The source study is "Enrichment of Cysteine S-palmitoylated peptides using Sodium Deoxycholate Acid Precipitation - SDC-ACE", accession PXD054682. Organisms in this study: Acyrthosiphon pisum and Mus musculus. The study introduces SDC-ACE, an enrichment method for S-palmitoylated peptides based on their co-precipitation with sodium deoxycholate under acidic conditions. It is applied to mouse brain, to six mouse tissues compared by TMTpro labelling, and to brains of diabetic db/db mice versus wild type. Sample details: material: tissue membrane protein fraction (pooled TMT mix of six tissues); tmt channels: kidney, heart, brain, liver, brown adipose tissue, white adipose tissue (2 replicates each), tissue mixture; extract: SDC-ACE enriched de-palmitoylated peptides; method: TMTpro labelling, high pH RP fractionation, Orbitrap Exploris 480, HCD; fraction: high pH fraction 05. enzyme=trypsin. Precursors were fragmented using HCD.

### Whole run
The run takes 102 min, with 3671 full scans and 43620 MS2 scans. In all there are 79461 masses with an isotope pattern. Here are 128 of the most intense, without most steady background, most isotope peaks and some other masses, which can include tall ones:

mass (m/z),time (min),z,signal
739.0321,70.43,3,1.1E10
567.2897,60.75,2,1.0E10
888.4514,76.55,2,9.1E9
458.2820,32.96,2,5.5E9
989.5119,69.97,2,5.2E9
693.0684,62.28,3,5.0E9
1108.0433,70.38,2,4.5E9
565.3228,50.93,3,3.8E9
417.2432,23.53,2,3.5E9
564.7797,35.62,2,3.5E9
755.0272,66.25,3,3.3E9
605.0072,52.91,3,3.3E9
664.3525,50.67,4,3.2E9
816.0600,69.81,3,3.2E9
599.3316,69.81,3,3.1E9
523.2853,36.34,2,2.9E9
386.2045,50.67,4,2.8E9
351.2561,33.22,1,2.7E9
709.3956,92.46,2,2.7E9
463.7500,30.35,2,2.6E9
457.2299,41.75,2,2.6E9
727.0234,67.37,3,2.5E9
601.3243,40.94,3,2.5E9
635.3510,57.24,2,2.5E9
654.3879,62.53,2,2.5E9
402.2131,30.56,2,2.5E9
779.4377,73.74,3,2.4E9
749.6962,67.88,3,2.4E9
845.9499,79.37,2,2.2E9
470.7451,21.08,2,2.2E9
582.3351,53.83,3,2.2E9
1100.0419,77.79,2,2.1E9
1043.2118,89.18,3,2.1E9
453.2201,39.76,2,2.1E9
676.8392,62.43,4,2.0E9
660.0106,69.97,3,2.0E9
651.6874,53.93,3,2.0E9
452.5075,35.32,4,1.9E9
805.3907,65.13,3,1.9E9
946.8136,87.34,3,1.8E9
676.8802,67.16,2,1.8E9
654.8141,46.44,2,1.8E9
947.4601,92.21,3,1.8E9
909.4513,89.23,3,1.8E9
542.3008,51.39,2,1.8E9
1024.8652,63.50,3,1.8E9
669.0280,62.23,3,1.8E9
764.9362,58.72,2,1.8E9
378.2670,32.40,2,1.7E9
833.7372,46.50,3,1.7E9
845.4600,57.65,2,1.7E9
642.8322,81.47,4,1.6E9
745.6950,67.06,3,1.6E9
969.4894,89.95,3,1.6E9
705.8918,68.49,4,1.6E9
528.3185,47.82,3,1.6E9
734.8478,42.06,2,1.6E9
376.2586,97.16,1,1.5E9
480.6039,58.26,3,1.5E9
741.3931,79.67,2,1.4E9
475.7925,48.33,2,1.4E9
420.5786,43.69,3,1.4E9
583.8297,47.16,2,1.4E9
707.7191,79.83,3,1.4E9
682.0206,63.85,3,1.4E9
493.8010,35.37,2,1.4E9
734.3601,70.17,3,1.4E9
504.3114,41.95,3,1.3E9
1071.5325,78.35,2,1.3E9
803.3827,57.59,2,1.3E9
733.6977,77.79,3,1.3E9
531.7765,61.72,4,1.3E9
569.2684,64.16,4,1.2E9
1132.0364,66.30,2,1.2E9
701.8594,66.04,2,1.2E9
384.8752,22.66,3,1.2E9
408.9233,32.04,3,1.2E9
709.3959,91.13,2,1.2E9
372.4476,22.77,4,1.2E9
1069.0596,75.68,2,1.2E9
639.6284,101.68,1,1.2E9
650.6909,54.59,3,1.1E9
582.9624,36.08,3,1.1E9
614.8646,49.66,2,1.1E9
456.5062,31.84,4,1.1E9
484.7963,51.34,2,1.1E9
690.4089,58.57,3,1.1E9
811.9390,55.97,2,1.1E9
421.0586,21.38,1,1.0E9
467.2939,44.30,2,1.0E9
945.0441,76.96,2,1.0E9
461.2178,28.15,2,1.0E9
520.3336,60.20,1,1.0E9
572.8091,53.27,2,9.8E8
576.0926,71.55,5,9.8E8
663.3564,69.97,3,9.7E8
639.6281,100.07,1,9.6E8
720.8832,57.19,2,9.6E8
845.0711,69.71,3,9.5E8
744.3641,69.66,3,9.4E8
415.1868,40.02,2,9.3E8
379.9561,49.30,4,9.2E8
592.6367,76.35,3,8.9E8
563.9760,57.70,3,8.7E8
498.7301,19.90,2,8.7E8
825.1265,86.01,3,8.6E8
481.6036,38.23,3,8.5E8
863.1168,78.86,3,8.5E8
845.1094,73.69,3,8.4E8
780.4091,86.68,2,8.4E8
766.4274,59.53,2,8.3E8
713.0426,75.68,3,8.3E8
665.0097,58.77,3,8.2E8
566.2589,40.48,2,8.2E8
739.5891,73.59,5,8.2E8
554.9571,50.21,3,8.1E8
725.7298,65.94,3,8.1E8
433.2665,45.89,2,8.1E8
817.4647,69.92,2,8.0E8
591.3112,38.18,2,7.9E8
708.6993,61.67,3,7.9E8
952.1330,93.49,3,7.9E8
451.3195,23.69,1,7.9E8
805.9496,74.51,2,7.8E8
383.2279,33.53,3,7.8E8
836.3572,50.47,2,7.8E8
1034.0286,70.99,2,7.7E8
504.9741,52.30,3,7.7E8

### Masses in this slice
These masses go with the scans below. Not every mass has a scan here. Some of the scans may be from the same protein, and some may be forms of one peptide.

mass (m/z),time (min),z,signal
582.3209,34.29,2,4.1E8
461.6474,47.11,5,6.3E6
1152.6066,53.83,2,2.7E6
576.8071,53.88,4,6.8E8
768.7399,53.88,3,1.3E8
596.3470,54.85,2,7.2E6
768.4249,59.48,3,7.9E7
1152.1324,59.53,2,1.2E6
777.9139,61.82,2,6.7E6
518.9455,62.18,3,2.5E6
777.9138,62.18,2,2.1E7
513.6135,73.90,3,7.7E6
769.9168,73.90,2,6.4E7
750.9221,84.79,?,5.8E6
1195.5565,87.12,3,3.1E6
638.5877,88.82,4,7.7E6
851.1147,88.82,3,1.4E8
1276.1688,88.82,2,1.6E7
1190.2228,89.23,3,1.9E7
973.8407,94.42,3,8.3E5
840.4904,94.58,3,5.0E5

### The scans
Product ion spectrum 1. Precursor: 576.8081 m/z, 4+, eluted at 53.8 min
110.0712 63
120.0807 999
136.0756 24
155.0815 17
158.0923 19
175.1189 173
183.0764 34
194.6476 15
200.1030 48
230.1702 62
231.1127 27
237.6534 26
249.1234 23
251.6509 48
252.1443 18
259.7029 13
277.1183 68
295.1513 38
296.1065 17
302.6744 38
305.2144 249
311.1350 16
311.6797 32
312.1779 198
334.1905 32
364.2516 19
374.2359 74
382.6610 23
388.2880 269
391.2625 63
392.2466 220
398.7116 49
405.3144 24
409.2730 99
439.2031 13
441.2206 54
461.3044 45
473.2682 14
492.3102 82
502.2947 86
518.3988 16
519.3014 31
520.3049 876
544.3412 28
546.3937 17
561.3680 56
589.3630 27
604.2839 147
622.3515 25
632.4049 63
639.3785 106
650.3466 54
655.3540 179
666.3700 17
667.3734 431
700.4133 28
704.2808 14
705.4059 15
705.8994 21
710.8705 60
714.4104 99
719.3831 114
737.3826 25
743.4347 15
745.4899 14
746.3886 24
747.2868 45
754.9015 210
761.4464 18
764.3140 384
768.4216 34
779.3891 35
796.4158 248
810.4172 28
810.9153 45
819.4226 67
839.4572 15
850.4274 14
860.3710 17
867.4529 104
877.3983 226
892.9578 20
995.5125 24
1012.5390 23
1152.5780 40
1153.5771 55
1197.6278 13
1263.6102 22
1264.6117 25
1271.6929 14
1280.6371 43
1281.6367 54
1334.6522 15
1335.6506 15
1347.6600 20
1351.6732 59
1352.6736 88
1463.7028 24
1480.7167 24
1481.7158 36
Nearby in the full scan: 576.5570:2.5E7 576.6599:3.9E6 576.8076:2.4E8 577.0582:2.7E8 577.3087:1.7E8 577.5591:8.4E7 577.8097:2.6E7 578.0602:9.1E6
Fragment assignments:
175.1189	y1 +R
312.1779	y2 +H
441.2206	y3 +E
604.2839	y4 +Y
764.3140	y5 +C(cam)
382.6610	y5(2+)
877.3983	y6 +I
439.2031	y6(2+)
655.3540	y7(2+) +K(tmtpro)
719.3831	y8(2+) +Q
754.9015	y9(2+) +A
819.4226	y10(2+) +E
892.9578	y11(2+) +F
392.2466	b1 +(tmtpro)-S
520.3049	b2 +Q
667.3734	b3 +F
796.4158	b4 +E
867.4529	b5 +A
995.5125	b6 +Q
714.4104	b7(2+) +K(tmtpro)
158.0923	y1-NH3
295.1513	y2-NH3
747.2868	y5-NH3
860.3710	y6-NH3
710.8705	y8-NH3(2+)
746.3886	y9-NH3(2+)
810.4172	y10-H2O(2+)
810.9153	y10-NH3(2+)
502.2947	b2-H2O
650.3466	b3-NH3
779.3891	b4-NH3
850.4274	b5-NH3
705.4059	b7-H2O(2+)
705.8994	b7-NH3(2+)
364.2516	a1
492.3102	a2
639.3785	a3
768.4216	a4
839.4572	a5
200.1030	int AQ
249.1234	int FE-CO
277.1183	int FE
518.3988	int K(tmtpro)I-CO
546.3937	int K(tmtpro)I
561.3680	int QK(tmtpro)
632.4049	int AQK(tmtpro)
745.4899	int AQK(tmtpro)I
761.4464	int EAQK(tmtpro)
110.0712	imm H
120.0807	imm F
136.0756	imm Y
305.2144	tag ion
Best hit: (tmtpro)-SQFEAQK(tmtpro)IC(cam)YEHR [0.99]
Source protein: Isocitrate dehydrogenase [NADP] cytoplasmic (Idh1, O88844)

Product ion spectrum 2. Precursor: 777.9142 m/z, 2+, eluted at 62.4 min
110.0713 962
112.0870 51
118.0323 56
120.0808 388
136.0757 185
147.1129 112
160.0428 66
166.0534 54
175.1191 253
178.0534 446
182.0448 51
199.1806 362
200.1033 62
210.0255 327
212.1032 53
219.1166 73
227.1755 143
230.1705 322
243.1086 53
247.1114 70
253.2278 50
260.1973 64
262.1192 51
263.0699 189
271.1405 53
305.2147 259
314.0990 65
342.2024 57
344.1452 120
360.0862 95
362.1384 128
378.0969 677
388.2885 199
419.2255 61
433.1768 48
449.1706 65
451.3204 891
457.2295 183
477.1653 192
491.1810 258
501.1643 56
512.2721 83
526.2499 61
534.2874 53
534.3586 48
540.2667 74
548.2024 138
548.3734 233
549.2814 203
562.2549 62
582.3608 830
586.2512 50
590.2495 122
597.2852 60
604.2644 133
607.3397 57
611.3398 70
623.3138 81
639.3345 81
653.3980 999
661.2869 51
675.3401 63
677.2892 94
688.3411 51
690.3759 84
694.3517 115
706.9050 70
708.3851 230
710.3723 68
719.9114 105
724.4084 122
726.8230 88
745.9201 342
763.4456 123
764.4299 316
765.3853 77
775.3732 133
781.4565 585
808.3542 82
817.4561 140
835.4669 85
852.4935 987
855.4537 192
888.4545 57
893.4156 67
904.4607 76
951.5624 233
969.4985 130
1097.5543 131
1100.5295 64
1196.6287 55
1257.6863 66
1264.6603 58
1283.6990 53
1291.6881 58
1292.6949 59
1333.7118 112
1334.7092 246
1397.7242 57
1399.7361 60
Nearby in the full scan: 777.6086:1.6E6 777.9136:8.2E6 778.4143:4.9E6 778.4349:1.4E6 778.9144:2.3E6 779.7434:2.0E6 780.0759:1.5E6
Fragment assignments:
451.3204	y1 +K(tmtpro)
582.3608	y2 +M
653.3980	y3 +A
781.4565	y4 +Q
852.4935	y5 +A
951.5624	y6 +V
227.1755	b2 +LI
342.2024	b3 +D
457.2295	b4 +D
604.2644	b5 +M(ox)
763.4456	y4-H2O
764.4299	y4-NH3
835.4669	y5-NH3
1264.6603	y9-CH4SO
540.2667	b5-CH4SO
586.2512	b5-H2O
639.3345	b6-CH4SO
710.3723	b7-CH4SO
199.1806	a2
271.1405	int AQA
344.1452	int IDD
362.1384	int DM(ox)V
378.0969	int DDM(ox)
433.1768	int DM(ox)VA
477.1653	int DDM(ox)V
491.1810	int IDDM(ox)
305.2147	tag ion
Best hit: LIDDM(ox)VAQAMK(tmtpro) [0.99]
Source protein: Isocitrate dehydrogenase [NADP] cytoplasmic (Idh1, O88844)

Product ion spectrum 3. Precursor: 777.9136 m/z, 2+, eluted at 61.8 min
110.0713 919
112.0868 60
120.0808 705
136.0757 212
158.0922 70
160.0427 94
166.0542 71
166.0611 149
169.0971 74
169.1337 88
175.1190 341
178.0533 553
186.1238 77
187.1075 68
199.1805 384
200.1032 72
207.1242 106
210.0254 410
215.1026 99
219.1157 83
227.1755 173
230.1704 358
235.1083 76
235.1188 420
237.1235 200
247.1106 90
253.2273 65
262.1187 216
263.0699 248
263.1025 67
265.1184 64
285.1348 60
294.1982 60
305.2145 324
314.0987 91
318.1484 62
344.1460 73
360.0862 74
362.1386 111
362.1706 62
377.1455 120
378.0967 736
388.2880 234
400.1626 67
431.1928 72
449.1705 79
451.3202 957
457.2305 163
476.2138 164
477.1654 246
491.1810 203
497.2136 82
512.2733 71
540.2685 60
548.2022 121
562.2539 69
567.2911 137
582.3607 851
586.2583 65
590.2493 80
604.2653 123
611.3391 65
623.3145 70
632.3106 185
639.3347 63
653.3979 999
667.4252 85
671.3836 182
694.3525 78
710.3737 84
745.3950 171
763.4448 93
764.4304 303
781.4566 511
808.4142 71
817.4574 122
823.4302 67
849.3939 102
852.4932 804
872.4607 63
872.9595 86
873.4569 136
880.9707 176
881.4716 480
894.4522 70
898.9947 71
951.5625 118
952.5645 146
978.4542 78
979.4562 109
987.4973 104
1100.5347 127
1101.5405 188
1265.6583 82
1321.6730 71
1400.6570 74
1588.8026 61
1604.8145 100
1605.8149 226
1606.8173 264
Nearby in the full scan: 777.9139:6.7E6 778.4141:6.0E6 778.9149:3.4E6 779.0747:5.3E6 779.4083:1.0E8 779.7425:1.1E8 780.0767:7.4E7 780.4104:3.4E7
Same precursor as scan 2. Shared peaks include scan 2's b4, b5, y1, y2, y3, y4, y5 and y6.
Fragment assignments:
451.3202	y1 +K(tmtpro)
582.3607	y2 +M
653.3979	y3 +A
781.4566	y4 +Q
852.4932	y5 +A
951.5625	y6 +V
227.1755	b2 +LI
457.2305	b4 +DD
604.2653	b5 +M(ox)
763.4448	y4-H2O
764.4304	y4-NH3
540.2685	b5-CH4SO
586.2583	b5-H2O
639.3347	b6-CH4SO
710.3737	b7-CH4SO
199.1805	a2
318.1484	int M(ox)VA
344.1460	int IDD
362.1386	int DM(ox)V
378.0967	int DDM(ox)
477.1654	int DDM(ox)V
491.1810	int IDDM(ox)
305.2145	tag ion
Best hit: LIDDM(ox)VAQAMK(tmtpro) [0.99]
Source protein: Isocitrate dehydrogenase [NADP] cytoplasmic (Idh1, O88844)

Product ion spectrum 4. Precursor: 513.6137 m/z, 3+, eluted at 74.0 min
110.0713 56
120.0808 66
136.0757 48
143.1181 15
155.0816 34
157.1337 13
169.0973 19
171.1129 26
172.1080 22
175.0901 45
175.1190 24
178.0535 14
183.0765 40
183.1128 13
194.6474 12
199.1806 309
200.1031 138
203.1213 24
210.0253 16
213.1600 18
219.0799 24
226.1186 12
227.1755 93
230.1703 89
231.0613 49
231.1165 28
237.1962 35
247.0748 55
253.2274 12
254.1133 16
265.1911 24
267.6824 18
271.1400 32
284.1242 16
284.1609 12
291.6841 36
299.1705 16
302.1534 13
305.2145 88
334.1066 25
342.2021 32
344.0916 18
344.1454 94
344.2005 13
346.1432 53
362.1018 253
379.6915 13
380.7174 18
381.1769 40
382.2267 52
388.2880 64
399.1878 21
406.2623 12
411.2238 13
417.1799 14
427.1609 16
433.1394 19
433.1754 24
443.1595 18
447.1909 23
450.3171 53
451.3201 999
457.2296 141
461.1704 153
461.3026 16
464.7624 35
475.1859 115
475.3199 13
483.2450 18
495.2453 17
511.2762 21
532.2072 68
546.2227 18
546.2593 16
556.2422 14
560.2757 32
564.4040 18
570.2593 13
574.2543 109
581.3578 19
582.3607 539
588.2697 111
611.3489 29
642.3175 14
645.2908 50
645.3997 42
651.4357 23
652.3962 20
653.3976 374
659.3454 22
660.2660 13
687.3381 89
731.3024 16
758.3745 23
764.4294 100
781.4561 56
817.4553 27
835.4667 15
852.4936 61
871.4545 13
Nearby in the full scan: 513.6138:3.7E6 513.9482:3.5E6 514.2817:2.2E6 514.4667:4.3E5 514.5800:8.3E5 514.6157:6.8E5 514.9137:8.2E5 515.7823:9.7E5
Against scan 3, the neutral mass is about 15.99 Da lighter. The peaks in common include that scan's b2, b4, y1, y2, y3, y4 and y5. Moved by the same mass: scan 3's b5 to 588.2697.
Fragment assignments:
451.3201	y1 +K(tmtpro)
582.3607	y2 +M
291.6841	y2(2+)
653.3976	y3 +A
781.4561	y4 +Q
852.4936	y5 +A
227.1755	b2 +LI
342.2021	b3 +D
457.2296	b4 +D
588.2697	b5 +M
687.3381	b6 +V
758.3745	b7 +A
764.4294	y4-NH3
835.4667	y5-NH3
570.2593	b5-H2O
199.1806	a2
560.2757	a5
659.3454	a6
143.1181	int VA-CO
171.1129	int VA
172.1080	int AQ-CO
200.1031	int AQ
203.1213	int MV-CO
219.0799	int DM-CO
231.0613	int DD
231.1165	int MV
247.0748	int DM
271.1400	int AQA
299.1705	int VAQ
302.1534	int MVA
344.1454	int IDD
346.1432	int DMV
362.1018	int DDM
417.1799	int DMVA
461.1704	int DDMV
475.1859	int IDDM
305.2145	tag ion
Best hit: LIDDMVAQAMK(tmtpro) [0.99]
Source protein: Isocitrate dehydrogenase [NADP] cytoplasmic (Idh1, O88844)

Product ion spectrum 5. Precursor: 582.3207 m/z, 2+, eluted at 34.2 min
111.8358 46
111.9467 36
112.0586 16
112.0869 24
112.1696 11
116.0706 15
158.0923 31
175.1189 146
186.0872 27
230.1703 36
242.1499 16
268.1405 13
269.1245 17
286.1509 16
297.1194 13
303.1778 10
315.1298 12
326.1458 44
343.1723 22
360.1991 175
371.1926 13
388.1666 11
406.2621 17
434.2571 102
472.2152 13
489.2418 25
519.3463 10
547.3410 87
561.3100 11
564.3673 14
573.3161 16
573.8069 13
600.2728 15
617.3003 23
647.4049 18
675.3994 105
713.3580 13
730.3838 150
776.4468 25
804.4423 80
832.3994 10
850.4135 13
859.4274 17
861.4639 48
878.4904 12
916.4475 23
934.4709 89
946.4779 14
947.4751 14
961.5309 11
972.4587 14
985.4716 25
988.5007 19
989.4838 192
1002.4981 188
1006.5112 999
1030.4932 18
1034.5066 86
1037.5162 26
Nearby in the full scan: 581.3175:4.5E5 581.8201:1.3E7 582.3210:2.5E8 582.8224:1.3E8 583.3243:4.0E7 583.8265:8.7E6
Fragment assignments:
175.1189	y1 +R
303.1778	y2 +Q
360.1991	y3 +G
489.2418	y4 +E
617.3003	y5 +Q
730.3838	y6 +L
434.2571	b1 +(tmtpro)-E
547.3410	b2 +L
675.3994	b3 +Q
804.4423	b4 +E
861.4639	b5 +G
158.0923	y1-NH3
286.1509	y2-NH3
343.1723	y3-NH3
472.2152	y4-NH3
600.2728	y5-NH3
713.3580	y6-NH3
406.2621	a1
519.3463	a2
647.4049	a3
776.4468	a4
573.3161	prec-H2O(2+)
573.8069	prec-NH3(2+)
297.1194	int QEG-H2O
315.1298	int QEG
371.1926	int LQE
112.0869	imm R-NH3
Best hit: (tmtpro)-ELQEGQR [0.99]
Source protein: Cystathionine beta-synthase (Cbs, Q91WT9)

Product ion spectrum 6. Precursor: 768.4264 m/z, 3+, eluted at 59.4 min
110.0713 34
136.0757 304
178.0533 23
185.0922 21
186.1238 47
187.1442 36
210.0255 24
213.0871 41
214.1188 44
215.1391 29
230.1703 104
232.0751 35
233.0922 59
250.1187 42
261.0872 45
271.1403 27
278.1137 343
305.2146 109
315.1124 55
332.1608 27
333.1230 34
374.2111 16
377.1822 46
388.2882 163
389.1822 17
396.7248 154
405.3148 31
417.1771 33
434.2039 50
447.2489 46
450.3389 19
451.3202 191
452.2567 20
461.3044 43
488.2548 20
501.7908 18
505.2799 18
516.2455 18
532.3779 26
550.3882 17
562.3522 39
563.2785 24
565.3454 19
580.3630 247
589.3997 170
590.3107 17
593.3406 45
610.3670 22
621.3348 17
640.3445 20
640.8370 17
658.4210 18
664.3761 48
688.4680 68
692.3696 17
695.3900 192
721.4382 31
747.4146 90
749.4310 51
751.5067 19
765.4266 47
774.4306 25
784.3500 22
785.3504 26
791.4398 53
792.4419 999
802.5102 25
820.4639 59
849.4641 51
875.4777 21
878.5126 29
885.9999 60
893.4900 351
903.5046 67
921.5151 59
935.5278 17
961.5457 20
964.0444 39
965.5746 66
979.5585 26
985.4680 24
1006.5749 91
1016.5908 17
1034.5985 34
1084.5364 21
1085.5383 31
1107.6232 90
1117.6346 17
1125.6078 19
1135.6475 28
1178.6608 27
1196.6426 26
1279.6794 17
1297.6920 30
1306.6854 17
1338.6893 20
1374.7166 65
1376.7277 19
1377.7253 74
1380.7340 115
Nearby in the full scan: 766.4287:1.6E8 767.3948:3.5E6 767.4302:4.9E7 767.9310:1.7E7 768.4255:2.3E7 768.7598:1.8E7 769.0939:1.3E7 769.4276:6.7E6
Fragment assignments:
451.3202	y1 +K(tmtpro)
580.3630	y2 +E
695.3900	y3 +D
792.4419	y4 +P
396.7248	y4(2+)
893.4900	y5 +T
447.2489	y5(2+)
1006.5749	y6 +I
1107.6232	y7 +T
1178.6608	y8 +A
1338.6893	y9 +C(cam)
885.9999	y10(2+) +K(tmtpro)
935.5278	y11(2+) +V
964.0444	y12(2+) +G
278.1137	b2 +YN
377.1822	b3 +V
434.2039	b4 +G
965.5746	b6 +VK(tmtpro)
1125.6078	b7 +C(cam)
1196.6426	b8 +A
1297.6920	b9 +T
562.3522	y2-H2O
774.4306	y4-H2O
875.4777	y5-H2O
261.0872	b2-NH3
417.1771	b4-NH3
516.2455	b5-NH3
590.3107	b8-NH3(2+)
1279.6794	b9-H2O
640.3445	b9-H2O(2+)
640.8370	b9-NH3(2+)
747.4146	b11-H2O(2+)
250.1187	a2
185.0922	int PD-CO
186.1238	int NV-CO
187.1442	int TI-CO
213.0871	int PD
214.1188	int NV
215.1391	int TI
232.0751	int C(cam)A
271.1403	int NVG
315.1124	int C(cam)AT-H2O
333.1230	int C(cam)AT
532.3779	int VK(tmtpro)
565.3454	int K(tmtpro)C(cam)-CO
589.3997	int GVK(tmtpro)
593.3406	int K(tmtpro)C(cam)
664.3761	int K(tmtpro)C(cam)A
688.4680	int VGVK(tmtpro)
749.4310	int GVK(tmtpro)C(cam)
765.4266	int K(tmtpro)C(cam)AT
136.0757	imm Y
305.2146	tag ion
Best hit: YNVGVK(tmtpro)C(cam)ATITPDEK(tmtpro) [0.99]
Source protein: Isocitrate dehydrogenase [NADP] cytoplasmic (Idh1, O88844)

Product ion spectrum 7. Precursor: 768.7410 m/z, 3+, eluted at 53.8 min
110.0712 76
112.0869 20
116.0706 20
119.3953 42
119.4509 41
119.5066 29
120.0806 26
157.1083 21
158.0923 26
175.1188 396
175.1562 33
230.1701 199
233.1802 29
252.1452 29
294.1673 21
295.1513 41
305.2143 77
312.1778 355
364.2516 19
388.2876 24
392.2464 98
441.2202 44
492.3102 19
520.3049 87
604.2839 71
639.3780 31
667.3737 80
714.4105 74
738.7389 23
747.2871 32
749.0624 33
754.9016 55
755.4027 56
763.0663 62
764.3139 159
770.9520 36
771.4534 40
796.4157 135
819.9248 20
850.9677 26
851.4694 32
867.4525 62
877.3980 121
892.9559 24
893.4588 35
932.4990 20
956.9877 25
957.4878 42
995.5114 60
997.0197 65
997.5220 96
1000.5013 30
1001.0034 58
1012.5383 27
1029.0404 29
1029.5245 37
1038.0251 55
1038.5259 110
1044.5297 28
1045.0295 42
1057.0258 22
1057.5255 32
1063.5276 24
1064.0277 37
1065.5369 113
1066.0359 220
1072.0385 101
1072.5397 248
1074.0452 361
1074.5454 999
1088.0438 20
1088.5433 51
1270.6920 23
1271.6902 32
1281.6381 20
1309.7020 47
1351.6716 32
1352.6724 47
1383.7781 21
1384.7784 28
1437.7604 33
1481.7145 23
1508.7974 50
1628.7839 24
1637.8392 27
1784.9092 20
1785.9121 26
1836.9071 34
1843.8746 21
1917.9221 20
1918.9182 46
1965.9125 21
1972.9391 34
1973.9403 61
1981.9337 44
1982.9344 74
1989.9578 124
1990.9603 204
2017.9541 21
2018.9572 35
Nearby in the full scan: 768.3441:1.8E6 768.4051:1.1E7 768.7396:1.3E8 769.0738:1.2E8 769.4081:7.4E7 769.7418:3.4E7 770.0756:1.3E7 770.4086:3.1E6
Same neutral mass as scan 1, in a different charge state and at about the same time. Shared peaks include that scan's y1, y2, y3, y4, y5, y6, y9(2+) and y11(2+).
Fragment assignments:
175.1188	y1 +R
312.1778	y2 +H
441.2202	y3 +E
604.2839	y4 +Y
764.3139	y5 +C(cam)
877.3980	y6 +I
1309.7020	y7 +K(tmtpro)
1437.7604	y8 +Q
1508.7974	y9 +A
754.9016	y9(2+)
1637.8392	y10 +E
1784.9092	y11 +F
892.9559	y11(2+)
956.9877	y12(2+) +Q
392.2464	b1 +(tmtpro)-S
520.3049	b2 +Q
667.3737	b3 +F
796.4157	b4 +E
867.4525	b5 +A
995.5114	b6 +Q
714.4105	b7(2+) +K(tmtpro)
770.9520	b8(2+) +I
850.9677	b9(2+) +C(cam)
932.4990	b10(2+) +Y
997.0197	b11(2+) +E
157.1083	y1-H2O
158.0923	y1-NH3
294.1673	y2-H2O
295.1513	y2-NH3
747.2871	y5-NH3
364.2516	a1
492.3102	a2
639.3780	a3
763.0663	prec-NH3(3+)
110.0712	imm H
112.0869	imm R-NH3
120.0806	imm F
305.2143	tag ion
755.4027	y9(2+) isotope
771.4534	b8(2+) isotope
851.4694	b9(2+) isotope
893.4588	y11(2+) isotope
957.4878	y12(2+) isotope
997.5220	b11(2+) isotope
1785.9121	y11 isotope
Best hit: (tmtpro)-SQFEAQK(tmtpro)IC(cam)YEHR [0.99]
Source protein: Isocitrate dehydrogenase [NADP] cytoplasmic (Idh1, O88844)

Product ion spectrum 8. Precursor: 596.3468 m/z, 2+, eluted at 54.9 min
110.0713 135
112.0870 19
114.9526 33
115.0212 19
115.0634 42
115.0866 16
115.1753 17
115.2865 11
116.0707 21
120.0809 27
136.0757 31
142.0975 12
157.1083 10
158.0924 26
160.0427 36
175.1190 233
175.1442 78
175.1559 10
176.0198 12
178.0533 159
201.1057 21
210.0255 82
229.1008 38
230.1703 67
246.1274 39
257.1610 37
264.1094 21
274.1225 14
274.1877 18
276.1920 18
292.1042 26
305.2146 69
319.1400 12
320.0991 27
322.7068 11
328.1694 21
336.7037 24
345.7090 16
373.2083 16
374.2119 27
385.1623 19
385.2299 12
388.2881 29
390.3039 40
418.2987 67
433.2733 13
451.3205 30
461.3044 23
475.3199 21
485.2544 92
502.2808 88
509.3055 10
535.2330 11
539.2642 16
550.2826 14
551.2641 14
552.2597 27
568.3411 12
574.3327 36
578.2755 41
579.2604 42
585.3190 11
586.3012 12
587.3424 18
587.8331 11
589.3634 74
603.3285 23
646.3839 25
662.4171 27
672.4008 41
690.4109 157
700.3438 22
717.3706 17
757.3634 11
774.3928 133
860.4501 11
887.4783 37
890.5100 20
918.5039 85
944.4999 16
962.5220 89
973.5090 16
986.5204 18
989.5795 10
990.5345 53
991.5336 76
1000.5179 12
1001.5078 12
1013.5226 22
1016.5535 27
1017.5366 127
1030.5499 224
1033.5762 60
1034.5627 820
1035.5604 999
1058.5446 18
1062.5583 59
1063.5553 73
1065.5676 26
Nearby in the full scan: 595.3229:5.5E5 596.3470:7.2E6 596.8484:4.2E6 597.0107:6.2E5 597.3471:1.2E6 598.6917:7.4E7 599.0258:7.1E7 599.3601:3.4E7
Fragment assignments:
175.1190	y1 +R
274.1877	y2 +V
502.2808	y4 +PM
603.3285	y5 +T
717.3706	y6 +N
774.3928	y7 +G
418.2987	b1 +(tmtpro)-I
475.3199	b2 +G
589.3634	b3 +N
690.4109	b4 +T
918.5039	b6 +PM
157.1083	y1-H2O
158.0924	y1-NH3
257.1610	y2-NH3
485.2544	y4-NH3
585.3190	y5-H2O
586.3012	y5-NH3
700.3438	y6-NH3
757.3634	y7-NH3
672.4008	b4-H2O
390.3039	a1
662.4171	a4
890.5100	a6
587.3424	prec-H2O(2+)
587.8331	prec-NH3(2+)
328.1694	int PMV
112.0870	imm R-NH3
305.2146	tag ion
Best hit: (tmtpro)-IGNTPMVR [0.99]
Source protein: Cystathionine beta-synthase (Cbs, Q91WT9)

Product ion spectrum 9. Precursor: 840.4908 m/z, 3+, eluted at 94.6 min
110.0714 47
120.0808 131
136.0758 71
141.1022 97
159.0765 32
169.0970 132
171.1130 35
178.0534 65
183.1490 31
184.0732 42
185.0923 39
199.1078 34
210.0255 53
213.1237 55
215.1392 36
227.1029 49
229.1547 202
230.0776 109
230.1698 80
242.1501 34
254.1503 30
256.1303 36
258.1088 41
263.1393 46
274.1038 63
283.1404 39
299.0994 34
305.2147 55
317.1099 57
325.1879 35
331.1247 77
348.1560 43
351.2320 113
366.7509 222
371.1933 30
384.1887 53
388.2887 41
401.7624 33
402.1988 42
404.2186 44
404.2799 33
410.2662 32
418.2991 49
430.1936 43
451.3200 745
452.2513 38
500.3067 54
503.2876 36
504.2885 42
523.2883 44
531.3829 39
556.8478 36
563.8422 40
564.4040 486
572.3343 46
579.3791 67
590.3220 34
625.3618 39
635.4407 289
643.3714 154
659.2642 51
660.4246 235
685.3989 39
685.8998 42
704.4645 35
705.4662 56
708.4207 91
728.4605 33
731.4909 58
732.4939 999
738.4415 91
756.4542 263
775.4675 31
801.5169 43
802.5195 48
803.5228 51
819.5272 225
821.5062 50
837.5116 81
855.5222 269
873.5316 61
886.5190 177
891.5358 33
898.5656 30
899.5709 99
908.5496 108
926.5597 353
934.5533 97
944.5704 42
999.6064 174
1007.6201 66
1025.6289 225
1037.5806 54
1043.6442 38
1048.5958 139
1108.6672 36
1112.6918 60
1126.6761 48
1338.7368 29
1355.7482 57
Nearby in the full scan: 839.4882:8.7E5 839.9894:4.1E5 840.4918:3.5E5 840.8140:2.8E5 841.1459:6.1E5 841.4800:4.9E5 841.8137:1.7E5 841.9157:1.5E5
Fragment assignments:
451.3200	y1 +K(tmtpro)
579.3791	y2 +Q
708.4207	y3 +E
821.5062	y4 +I
1037.5806	y6 +SE
418.2991	b1 +(tmtpro)-L
531.3829	b2 +L
660.4246	b3 +E
886.5190	b5 +PE
999.6064	b6 +L
1112.6918	b7 +L
305.2147	tag ion
Best hit: (tmtpro)-LLEPELLQEISEIEQK(tmtpro) [0.99]
Source protein: E3 ubiquitin-protein ligase DTX3L (Dtx3l, Q3UIR3)

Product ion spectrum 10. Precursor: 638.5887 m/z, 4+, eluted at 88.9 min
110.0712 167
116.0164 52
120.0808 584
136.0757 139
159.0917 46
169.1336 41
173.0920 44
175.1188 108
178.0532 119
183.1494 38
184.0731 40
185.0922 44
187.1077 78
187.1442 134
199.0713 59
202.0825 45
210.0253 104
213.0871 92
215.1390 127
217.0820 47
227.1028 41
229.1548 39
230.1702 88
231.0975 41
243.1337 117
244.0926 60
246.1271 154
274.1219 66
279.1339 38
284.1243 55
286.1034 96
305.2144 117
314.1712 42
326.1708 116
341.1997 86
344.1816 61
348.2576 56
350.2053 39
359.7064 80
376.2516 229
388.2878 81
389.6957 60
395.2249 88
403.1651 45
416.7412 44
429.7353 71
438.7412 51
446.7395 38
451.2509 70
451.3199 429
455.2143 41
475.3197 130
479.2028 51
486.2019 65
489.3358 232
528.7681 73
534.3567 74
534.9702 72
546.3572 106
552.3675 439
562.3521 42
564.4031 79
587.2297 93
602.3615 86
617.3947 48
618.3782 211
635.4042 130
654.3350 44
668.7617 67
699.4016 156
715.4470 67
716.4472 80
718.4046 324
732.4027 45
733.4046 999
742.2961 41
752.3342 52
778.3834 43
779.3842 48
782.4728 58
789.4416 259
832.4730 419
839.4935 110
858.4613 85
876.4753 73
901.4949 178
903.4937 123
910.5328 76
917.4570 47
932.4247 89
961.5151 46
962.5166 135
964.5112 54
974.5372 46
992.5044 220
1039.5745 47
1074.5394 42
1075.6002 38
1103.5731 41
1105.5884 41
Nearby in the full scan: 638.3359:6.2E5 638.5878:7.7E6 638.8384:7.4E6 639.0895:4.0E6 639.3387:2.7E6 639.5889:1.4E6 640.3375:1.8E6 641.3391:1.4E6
Fragment assignments:
451.3199	y1 +K(tmtpro)
552.3675	y2 +T
699.4016	y3 +M(ox)
350.2053	y3(2+)
903.4937	y5 +GF
974.5372	y6 +A
1103.5731	y7 +E
376.2516	b1 +(tmtpro)-A
489.3358	b2 +L
618.3782	b3 +E
733.4046	b4 +D
832.4730	b5 +V
992.5044	b6 +C(cam)
1105.5884	b7 +I
534.3567	y2-H2O
635.4042	y3-CH4SO
341.1997	y3-H2O(2+)
782.4728	y4-CH4SO
839.4935	y5-CH4SO
910.5328	y6-CH4SO
1039.5745	y7-CH4SO
348.2576	a1
964.5112	a6
187.1442	int TI-CO
213.0871	int ET-H2O
215.1390	int TI
231.0975	int ET
243.1337	int LE
246.1271	int C(cam)I-CO
274.1219	int C(cam)I
314.1712	int IEA
326.1708	int IET-H2O
344.1816	int IET
403.1651	int C(cam)IE
120.0808	imm F
305.2144	tag ion
Best hit: (tmtpro)-ALEDVC(cam)IETIEAGFM(ox)TK(tmtpro) [0.99]
Source protein: Isocitrate dehydrogenase [NADP] cytoplasmic (Idh1, O88844)

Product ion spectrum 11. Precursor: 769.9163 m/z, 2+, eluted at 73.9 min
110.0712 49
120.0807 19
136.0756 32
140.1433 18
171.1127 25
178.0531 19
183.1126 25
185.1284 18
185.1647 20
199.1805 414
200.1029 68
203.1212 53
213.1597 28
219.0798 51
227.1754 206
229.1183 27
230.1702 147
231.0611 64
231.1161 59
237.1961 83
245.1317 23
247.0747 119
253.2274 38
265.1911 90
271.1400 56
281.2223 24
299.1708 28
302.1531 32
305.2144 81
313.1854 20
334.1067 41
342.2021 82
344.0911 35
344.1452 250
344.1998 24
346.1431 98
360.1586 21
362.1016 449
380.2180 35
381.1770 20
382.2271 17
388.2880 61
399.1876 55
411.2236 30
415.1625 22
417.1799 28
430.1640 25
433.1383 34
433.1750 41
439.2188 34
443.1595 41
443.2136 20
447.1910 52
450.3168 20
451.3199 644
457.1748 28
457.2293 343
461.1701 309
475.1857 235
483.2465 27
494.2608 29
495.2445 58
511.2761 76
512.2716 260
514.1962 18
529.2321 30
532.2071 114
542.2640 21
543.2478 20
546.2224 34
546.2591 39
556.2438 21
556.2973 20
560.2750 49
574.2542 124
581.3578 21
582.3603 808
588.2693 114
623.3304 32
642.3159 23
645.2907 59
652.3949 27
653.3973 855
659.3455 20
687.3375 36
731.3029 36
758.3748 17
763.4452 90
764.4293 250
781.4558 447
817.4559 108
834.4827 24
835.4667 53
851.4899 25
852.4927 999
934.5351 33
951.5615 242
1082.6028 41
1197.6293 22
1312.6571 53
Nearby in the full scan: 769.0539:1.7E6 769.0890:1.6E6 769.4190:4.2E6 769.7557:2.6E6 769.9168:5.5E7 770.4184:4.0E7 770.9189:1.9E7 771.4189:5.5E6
The same neutral mass as scan 4, in a different charge state and at about the same time. Shared peaks include that scan's b5, b6, b7, y1, y2, y3, y4 and y5.
Fragment assignments:
451.3199	y1 +K(tmtpro)
582.3603	y2 +M
653.3973	y3 +A
781.4558	y4 +Q
852.4927	y5 +A
951.5615	y6 +V
1082.6028	y7 +M
1197.6293	y8 +D
1312.6571	y9 +D
227.1754	b2 +LI
342.2021	b3 +D
457.2293	b4 +D
588.2693	b5 +M
687.3375	b6 +V
758.3748	b7 +A
763.4452	y4-H2O
764.4293	y4-NH3
835.4667	y5-NH3
934.5351	y6-NH3
439.2188	b4-H2O
199.1805	a2
560.2750	a5
659.3455	a6
171.1127	int VA
200.1029	int AQ
203.1212	int MV-CO
219.0798	int DM-CO
229.1183	int ID
231.0611	int DD
231.1161	int MV
247.0747	int DM
271.1400	int AQA
299.1708	int VAQ
302.1531	int MVA
344.1452	int IDD
346.1431	int DMV
362.1016	int DDM
417.1799	int DMVA
461.1701	int DDMV
475.1857	int IDDM
305.2144	tag ion
Best hit: LIDDMVAQAMK(tmtpro) [0.99]
Source protein: Isocitrate dehydrogenase [NADP] cytoplasmic (Idh1, O88844)

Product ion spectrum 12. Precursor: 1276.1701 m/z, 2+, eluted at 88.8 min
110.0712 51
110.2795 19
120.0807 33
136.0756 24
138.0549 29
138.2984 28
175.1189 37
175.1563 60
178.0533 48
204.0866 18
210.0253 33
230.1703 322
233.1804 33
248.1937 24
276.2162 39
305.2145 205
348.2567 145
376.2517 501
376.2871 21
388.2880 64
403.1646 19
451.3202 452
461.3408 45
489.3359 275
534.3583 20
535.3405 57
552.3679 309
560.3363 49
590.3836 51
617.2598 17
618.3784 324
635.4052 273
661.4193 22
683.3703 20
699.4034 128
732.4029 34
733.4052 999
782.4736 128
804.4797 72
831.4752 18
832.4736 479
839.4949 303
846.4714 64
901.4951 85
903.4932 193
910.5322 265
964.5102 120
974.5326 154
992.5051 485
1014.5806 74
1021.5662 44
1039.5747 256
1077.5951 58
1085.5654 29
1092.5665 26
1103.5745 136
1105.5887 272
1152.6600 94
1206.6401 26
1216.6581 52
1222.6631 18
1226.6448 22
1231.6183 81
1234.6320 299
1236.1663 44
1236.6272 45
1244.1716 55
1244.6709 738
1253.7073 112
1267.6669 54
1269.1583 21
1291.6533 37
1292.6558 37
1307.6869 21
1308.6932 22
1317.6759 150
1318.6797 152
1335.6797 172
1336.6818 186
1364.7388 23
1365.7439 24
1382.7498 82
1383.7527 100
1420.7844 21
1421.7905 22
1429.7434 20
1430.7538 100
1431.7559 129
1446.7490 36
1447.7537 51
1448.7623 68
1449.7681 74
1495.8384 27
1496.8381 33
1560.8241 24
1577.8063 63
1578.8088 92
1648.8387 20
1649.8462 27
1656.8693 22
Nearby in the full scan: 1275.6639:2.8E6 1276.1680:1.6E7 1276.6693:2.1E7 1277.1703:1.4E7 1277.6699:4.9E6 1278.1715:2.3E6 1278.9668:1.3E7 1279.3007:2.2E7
Same neutral mass as scan 10, in a different charge state and at about the same time. Shared peaks include scan 10's b6, b7, y1, y2, y3, y5, y6 and y7.
Fragment assignments:
451.3202	y1 +K(tmtpro)
552.3679	y2 +T
699.4034	y3 +M(ox)
846.4714	y4 +F
903.4932	y5 +G
974.5326	y6 +A
1103.5745	y7 +E
1216.6581	y8 +I
1446.7490	y10 +ET
376.2517	b1 +(tmtpro)-A
489.3359	b2 +L
618.3784	b3 +E
733.4052	b4 +D
832.4736	b5 +V
992.5051	b6 +C(cam)
1105.5887	b7 +I
1234.6320	b8 +E
1335.6797	b9 +T
1448.7623	b10 +I
1577.8063	b11 +E
1648.8387	b12 +A
534.3583	y2-H2O
535.3405	y2-NH3
635.4052	y3-CH4SO
782.4736	y4-CH4SO
839.4949	y5-CH4SO
910.5322	y6-CH4SO
1039.5747	y7-CH4SO
1085.5654	y7-H2O
1152.6600	y8-CH4SO
1253.7073	y9-CH4SO
1382.7498	y10-CH4SO
1495.8384	y11-CH4SO
1317.6759	b9-H2O
1430.7538	b10-H2O
348.2567	a1
461.3408	a2
590.3836	a3
804.4797	a5
964.5102	a6
1077.5951	a7
1206.6401	a8
1307.6869	a9
1244.1716	prec-CH4SO(2+)
403.1646	int C(cam)IE
120.0807	imm F
305.2145	tag ion
1308.6932	a9 isotope
1318.6797	b9-H2O isotope
1336.6818	b9 isotope
1383.7527	y10-CH4SO isotope
1431.7559	b10-H2O isotope
1447.7537	y10 isotope
1449.7681	b10 isotope
1496.8381	y11-CH4SO isotope
1578.8088	b11 isotope
1649.8462	b12 isotope
Best hit: (tmtpro)-ALEDVC(cam)IETIEAGFM(ox)TK(tmtpro) [0.99]
Source protein: Isocitrate dehydrogenase [NADP] cytoplasmic (Idh1, O88844)

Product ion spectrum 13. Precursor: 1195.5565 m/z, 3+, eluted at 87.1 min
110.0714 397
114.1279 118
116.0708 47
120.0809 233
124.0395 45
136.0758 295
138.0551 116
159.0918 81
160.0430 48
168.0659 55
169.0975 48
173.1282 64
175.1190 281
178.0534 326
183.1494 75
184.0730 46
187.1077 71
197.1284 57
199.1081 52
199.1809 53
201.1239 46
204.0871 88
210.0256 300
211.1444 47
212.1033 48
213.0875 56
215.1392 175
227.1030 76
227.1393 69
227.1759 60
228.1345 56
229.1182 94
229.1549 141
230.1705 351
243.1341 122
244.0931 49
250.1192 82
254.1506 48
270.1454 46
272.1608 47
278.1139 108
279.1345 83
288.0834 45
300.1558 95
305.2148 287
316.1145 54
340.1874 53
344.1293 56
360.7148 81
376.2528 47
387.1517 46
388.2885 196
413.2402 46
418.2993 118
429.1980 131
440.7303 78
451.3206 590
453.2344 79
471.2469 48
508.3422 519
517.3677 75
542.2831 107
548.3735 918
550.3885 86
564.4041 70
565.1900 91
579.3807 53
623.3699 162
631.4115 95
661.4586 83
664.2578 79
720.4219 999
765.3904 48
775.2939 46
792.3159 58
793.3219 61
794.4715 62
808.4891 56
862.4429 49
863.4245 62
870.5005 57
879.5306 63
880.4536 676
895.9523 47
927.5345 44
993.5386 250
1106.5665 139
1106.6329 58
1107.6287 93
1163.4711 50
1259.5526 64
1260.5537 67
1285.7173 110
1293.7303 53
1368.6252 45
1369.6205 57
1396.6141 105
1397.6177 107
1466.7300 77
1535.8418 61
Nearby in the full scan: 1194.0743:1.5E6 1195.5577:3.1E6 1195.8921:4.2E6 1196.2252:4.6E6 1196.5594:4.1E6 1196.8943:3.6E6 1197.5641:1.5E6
Fragment assignments:
451.3206	y1 +K(tmtpro)
508.3422	y2 +G
623.3699	y3 +D
720.4219	y4 +P
360.7148	y4(2+)
880.4536	y5 +C(cam)
440.7303	y5(2+)
993.5386	y6 +I
278.1139	b2 +NY
565.1900	b5 +DGD
664.2578	b6 +V
792.3159	b7 +Q
862.4429	y5-H2O
863.4245	y5-NH3
775.2939	b7-NH3
250.1192	a2
288.0834	int DGD
387.1517	int DGDV
136.0758	imm Y
305.2148	tag ion
Best hit: NYDGDVQSDSVAQGYGSLGMM(ox)TSVLIC(cam)PDGK(tmtpro) [0.50]; or NYDGDVQSDSVAQGYGSLGM(ox)MTSVLIC(cam)PDGK(tmtpro) [0.40]
Source protein: Isocitrate dehydrogenase [NADP] cytoplasmic (Idh1, O88844)

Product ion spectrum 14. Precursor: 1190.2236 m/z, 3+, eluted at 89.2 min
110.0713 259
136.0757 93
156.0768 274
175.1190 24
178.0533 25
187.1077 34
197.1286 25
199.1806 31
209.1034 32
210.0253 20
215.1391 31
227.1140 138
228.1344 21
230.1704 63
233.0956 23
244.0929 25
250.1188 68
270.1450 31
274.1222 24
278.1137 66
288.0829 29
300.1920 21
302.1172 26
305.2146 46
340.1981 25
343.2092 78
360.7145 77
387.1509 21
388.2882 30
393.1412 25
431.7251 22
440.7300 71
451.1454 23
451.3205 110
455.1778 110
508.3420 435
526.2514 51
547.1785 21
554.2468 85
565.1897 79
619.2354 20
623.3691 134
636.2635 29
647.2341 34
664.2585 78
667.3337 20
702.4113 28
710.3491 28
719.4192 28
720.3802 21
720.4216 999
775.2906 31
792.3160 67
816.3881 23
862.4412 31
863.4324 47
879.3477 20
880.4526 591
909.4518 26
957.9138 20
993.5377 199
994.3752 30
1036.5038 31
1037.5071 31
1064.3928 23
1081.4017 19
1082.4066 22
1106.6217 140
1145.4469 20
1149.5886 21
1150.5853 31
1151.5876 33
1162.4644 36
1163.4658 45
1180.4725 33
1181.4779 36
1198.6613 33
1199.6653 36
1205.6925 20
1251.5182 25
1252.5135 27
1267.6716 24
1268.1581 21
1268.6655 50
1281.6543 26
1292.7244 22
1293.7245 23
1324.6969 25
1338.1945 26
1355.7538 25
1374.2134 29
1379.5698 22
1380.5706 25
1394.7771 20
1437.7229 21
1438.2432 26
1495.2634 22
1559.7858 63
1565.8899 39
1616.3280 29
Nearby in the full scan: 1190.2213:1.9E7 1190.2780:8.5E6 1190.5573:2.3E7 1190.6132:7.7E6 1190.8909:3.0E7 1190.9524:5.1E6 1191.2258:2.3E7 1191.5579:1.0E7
Fragment assignments:
451.3205	y1 +K(tmtpro)
508.3420	y2 +G
623.3691	y3 +D
720.4216	y4 +P
360.7145	y4(2+)
880.4526	y5 +C(cam)
440.7300	y5(2+)
993.5377	y6 +I
1106.6217	y7 +L
1205.6925	y8 +V
1292.7244	y9 +S
278.1137	b2 +NY
393.1412	b3 +D
565.1897	b5 +GD
664.2585	b6 +V
792.3160	b7 +Q
879.3477	b8 +S
994.3752	b9 +D
1081.4017	b10 +S
1180.4725	b11 +V
1251.5182	b12 +A
1379.5698	b13 +Q
702.4113	y4-H2O
862.4412	y5-H2O
863.4324	y5-NH3
431.7251	y5-H2O(2+)
1150.5853	y19-H2O(2+)
547.1785	b5-H2O
647.2341	b6-NH3
775.2906	b7-NH3
1162.4644	b11-H2O
250.1188	a2
636.2635	a6
187.1077	int SV
228.1344	int VQ
233.0956	int MT
274.1222	int IC(cam)
288.0829	int DGD
300.1920	int SVL
387.1509	int DGDV
451.1454	int YDGD
136.0757	imm Y
305.2146	tag ion
1082.4066	b10 isotope
1163.4658	b11-H2O isotope
1181.4779	b11 isotope
1252.5135	b12 isotope
1293.7245	y9 isotope
1380.5706	b13 isotope
Best hit: NYDGDVQSDSVAQGYGSLGMMTSVLIC(cam)PDGK(tmtpro) [0.99]
Source protein: Isocitrate dehydrogenase [NADP] cytoplasmic (Idh1, O88844)

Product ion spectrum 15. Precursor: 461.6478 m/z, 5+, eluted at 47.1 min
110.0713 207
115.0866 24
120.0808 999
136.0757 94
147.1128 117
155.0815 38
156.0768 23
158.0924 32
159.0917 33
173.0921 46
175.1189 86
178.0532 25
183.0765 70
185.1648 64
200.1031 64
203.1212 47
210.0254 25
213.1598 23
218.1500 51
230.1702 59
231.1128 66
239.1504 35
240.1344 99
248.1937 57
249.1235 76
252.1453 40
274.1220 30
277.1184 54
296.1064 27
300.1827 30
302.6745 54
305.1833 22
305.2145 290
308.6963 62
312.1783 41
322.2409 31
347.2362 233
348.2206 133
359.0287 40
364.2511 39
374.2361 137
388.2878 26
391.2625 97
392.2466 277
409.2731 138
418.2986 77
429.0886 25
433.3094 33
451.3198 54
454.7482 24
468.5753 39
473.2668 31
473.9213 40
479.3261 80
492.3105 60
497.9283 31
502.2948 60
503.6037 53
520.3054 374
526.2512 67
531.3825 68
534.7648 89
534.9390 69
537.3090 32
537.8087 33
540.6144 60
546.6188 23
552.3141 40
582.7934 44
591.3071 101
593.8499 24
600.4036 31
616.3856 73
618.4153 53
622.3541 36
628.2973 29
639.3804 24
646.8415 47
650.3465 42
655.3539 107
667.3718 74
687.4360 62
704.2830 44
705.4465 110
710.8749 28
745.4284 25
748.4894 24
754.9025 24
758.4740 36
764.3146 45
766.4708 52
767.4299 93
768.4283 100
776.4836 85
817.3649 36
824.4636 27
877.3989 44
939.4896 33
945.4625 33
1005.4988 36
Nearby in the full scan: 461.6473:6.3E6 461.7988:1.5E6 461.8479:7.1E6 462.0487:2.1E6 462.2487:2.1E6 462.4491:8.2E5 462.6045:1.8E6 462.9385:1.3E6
Same neutral mass as scan 1, at another charge, but 7 min earlier. The peaks in common include scan 1's b2, b3, y1, y2, y5, y6, y7(2+) and y9(2+).
Fragment assignments:
175.1189	y1 +R
312.1783	y2 +H
764.3146	y5 +C(cam)YE
877.3989	y6 +I
655.3539	y7(2+) +K(tmtpro)
754.9025	y9(2+) +AQ
503.6037	y9(3+)
546.6188	y10(3+) +E
392.2466	b1 +(tmtpro)-S
520.3054	b2 +Q
667.3718	b3 +F
158.0924	y1-NH3
646.8415	y7-NH3(2+)
710.8749	y8-NH3(2+)
502.2948	b2-H2O
650.3465	b3-NH3
364.2511	a1
492.3105	a2
639.3804	a3
110.0713	imm H
120.0808	imm F
136.0757	imm Y
305.2145	tag ion
Best hit: (tmtpro)-SQFEAQK(tmtpro)IC(cam)YEHR [0.99]
Source protein: Isocitrate dehydrogenase [NADP] cytoplasmic (Idh1, O88844)

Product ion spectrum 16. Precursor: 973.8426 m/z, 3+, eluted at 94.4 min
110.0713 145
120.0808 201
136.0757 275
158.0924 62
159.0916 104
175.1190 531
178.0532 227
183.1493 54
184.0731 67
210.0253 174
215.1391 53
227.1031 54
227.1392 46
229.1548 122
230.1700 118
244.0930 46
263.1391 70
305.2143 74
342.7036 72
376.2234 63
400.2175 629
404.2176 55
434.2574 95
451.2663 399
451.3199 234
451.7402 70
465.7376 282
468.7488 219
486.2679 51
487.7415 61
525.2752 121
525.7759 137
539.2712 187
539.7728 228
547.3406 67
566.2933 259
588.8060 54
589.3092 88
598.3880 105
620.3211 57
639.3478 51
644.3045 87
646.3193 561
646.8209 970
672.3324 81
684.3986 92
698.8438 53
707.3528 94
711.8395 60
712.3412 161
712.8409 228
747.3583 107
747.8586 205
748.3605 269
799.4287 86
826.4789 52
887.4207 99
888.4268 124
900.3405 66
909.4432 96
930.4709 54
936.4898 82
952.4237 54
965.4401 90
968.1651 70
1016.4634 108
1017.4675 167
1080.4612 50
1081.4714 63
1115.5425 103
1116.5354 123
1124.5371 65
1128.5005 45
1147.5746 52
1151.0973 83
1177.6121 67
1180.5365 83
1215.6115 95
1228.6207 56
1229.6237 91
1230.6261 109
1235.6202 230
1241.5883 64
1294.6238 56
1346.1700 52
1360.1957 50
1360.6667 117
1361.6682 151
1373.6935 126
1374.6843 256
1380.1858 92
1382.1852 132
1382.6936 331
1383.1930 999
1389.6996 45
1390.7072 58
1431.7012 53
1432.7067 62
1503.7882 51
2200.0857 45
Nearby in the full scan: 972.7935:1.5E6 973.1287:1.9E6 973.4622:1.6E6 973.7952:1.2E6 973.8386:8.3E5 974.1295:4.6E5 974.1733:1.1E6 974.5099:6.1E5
Fragment assignments:
175.1190	y1 +R
451.2663	y3 +IY
566.2933	y4 +D
936.4898	y7 +RVD
468.7488	y7(2+)
639.3478	y10(2+) +LID
620.3211	b3 +(tmtpro)-GEE
707.3528	b4 +S
909.4432	b6 +TT
1124.5371	b8 +TN
1177.6121	b18(2+)
158.0924	y1-NH3
1147.5746	y9-NH3
1389.6996	y11-NH3
968.1651	prec-NH3(3+)
136.0757	imm Y
305.2143	tag ion
1390.7072	y11-NH3 isotope
Best hit: (tmtpro)-GEESTTTNYLIELIDRVDDIYR [0.90]
Source protein: Disintegrin and metalloproteinase domain-containing protein 17 (Adam17, Q9Z0F8)
Apparently also in the isolation window: (tmtpro)-ELHDMFVDMAMLVESQGEM(ox)IDR (3+), giving b2 547.3406, b3 684.3986, b4 799.4287, b5 930.4709, y9 1080.4612

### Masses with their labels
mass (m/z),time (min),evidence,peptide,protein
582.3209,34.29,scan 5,(tmtpro)-ELQEGQR,Cbs
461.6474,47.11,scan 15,(tmtpro)-SQFEAQK(tmtpro)IC(cam)YEHR,Idh1
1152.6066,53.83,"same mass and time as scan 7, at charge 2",(tmtpro)-SQFEAQK(tmtpro)IC(cam)YEHR,Idh1
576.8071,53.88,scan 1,(tmtpro)-SQFEAQK(tmtpro)IC(cam)YEHR,Idh1
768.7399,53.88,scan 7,(tmtpro)-SQFEAQK(tmtpro)IC(cam)YEHR,Idh1
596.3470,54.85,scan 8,(tmtpro)-IGNTPMVR,Cbs
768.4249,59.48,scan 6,YNVGVK(tmtpro)C(cam)ATITPDEK(tmtpro),Idh1
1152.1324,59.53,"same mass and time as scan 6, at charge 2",YNVGVK(tmtpro)C(cam)ATITPDEK(tmtpro),Idh1
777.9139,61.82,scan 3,LIDDM(ox)VAQAMK(tmtpro),Idh1
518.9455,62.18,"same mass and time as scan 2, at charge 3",LIDDM(ox)VAQAMK(tmtpro),Idh1
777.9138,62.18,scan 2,LIDDM(ox)VAQAMK(tmtpro),Idh1
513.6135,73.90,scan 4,LIDDMVAQAMK(tmtpro),Idh1
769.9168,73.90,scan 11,LIDDMVAQAMK(tmtpro),Idh1
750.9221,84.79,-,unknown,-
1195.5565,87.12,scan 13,NYDGDVQSDSVAQGYGSLGMM(ox)TSVLIC(cam)PDGK(tmtpro) (site uncertain),Idh1
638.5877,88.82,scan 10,(tmtpro)-ALEDVC(cam)IETIEAGFM(ox)TK(tmtpro),Idh1
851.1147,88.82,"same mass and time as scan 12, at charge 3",(tmtpro)-ALEDVC(cam)IETIEAGFM(ox)TK(tmtpro),Idh1
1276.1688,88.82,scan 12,(tmtpro)-ALEDVC(cam)IETIEAGFM(ox)TK(tmtpro),Idh1
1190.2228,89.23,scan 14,NYDGDVQSDSVAQGYGSLGMMTSVLIC(cam)PDGK(tmtpro),Idh1
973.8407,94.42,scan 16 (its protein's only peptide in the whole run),(tmtpro)-GEESTTTNYLIELIDRVDDIYR,Adam17 (rests on one peptide)
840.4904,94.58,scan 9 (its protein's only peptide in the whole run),(tmtpro)-LLEPELLQEISEIEQK(tmtpro),Dtx3l (rests on one peptide)

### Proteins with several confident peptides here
- Scans 1, 2, 3, 4, 6, 7, 10, 11, 12, 13, 14 and 15: 5 peptides of Isocitrate dehydrogenase [NADP] cytoplasmic (Idh1, O88844). These scans cover residues 67-81, 237-260, 271-301 and 358-374 of its 414 residues.
- Scans 5 and 8: 2 peptides of Cystathionine beta-synthase (Cbs, Q91WT9). These scans cover residues 81-88 and 360-366 of its 561 residues.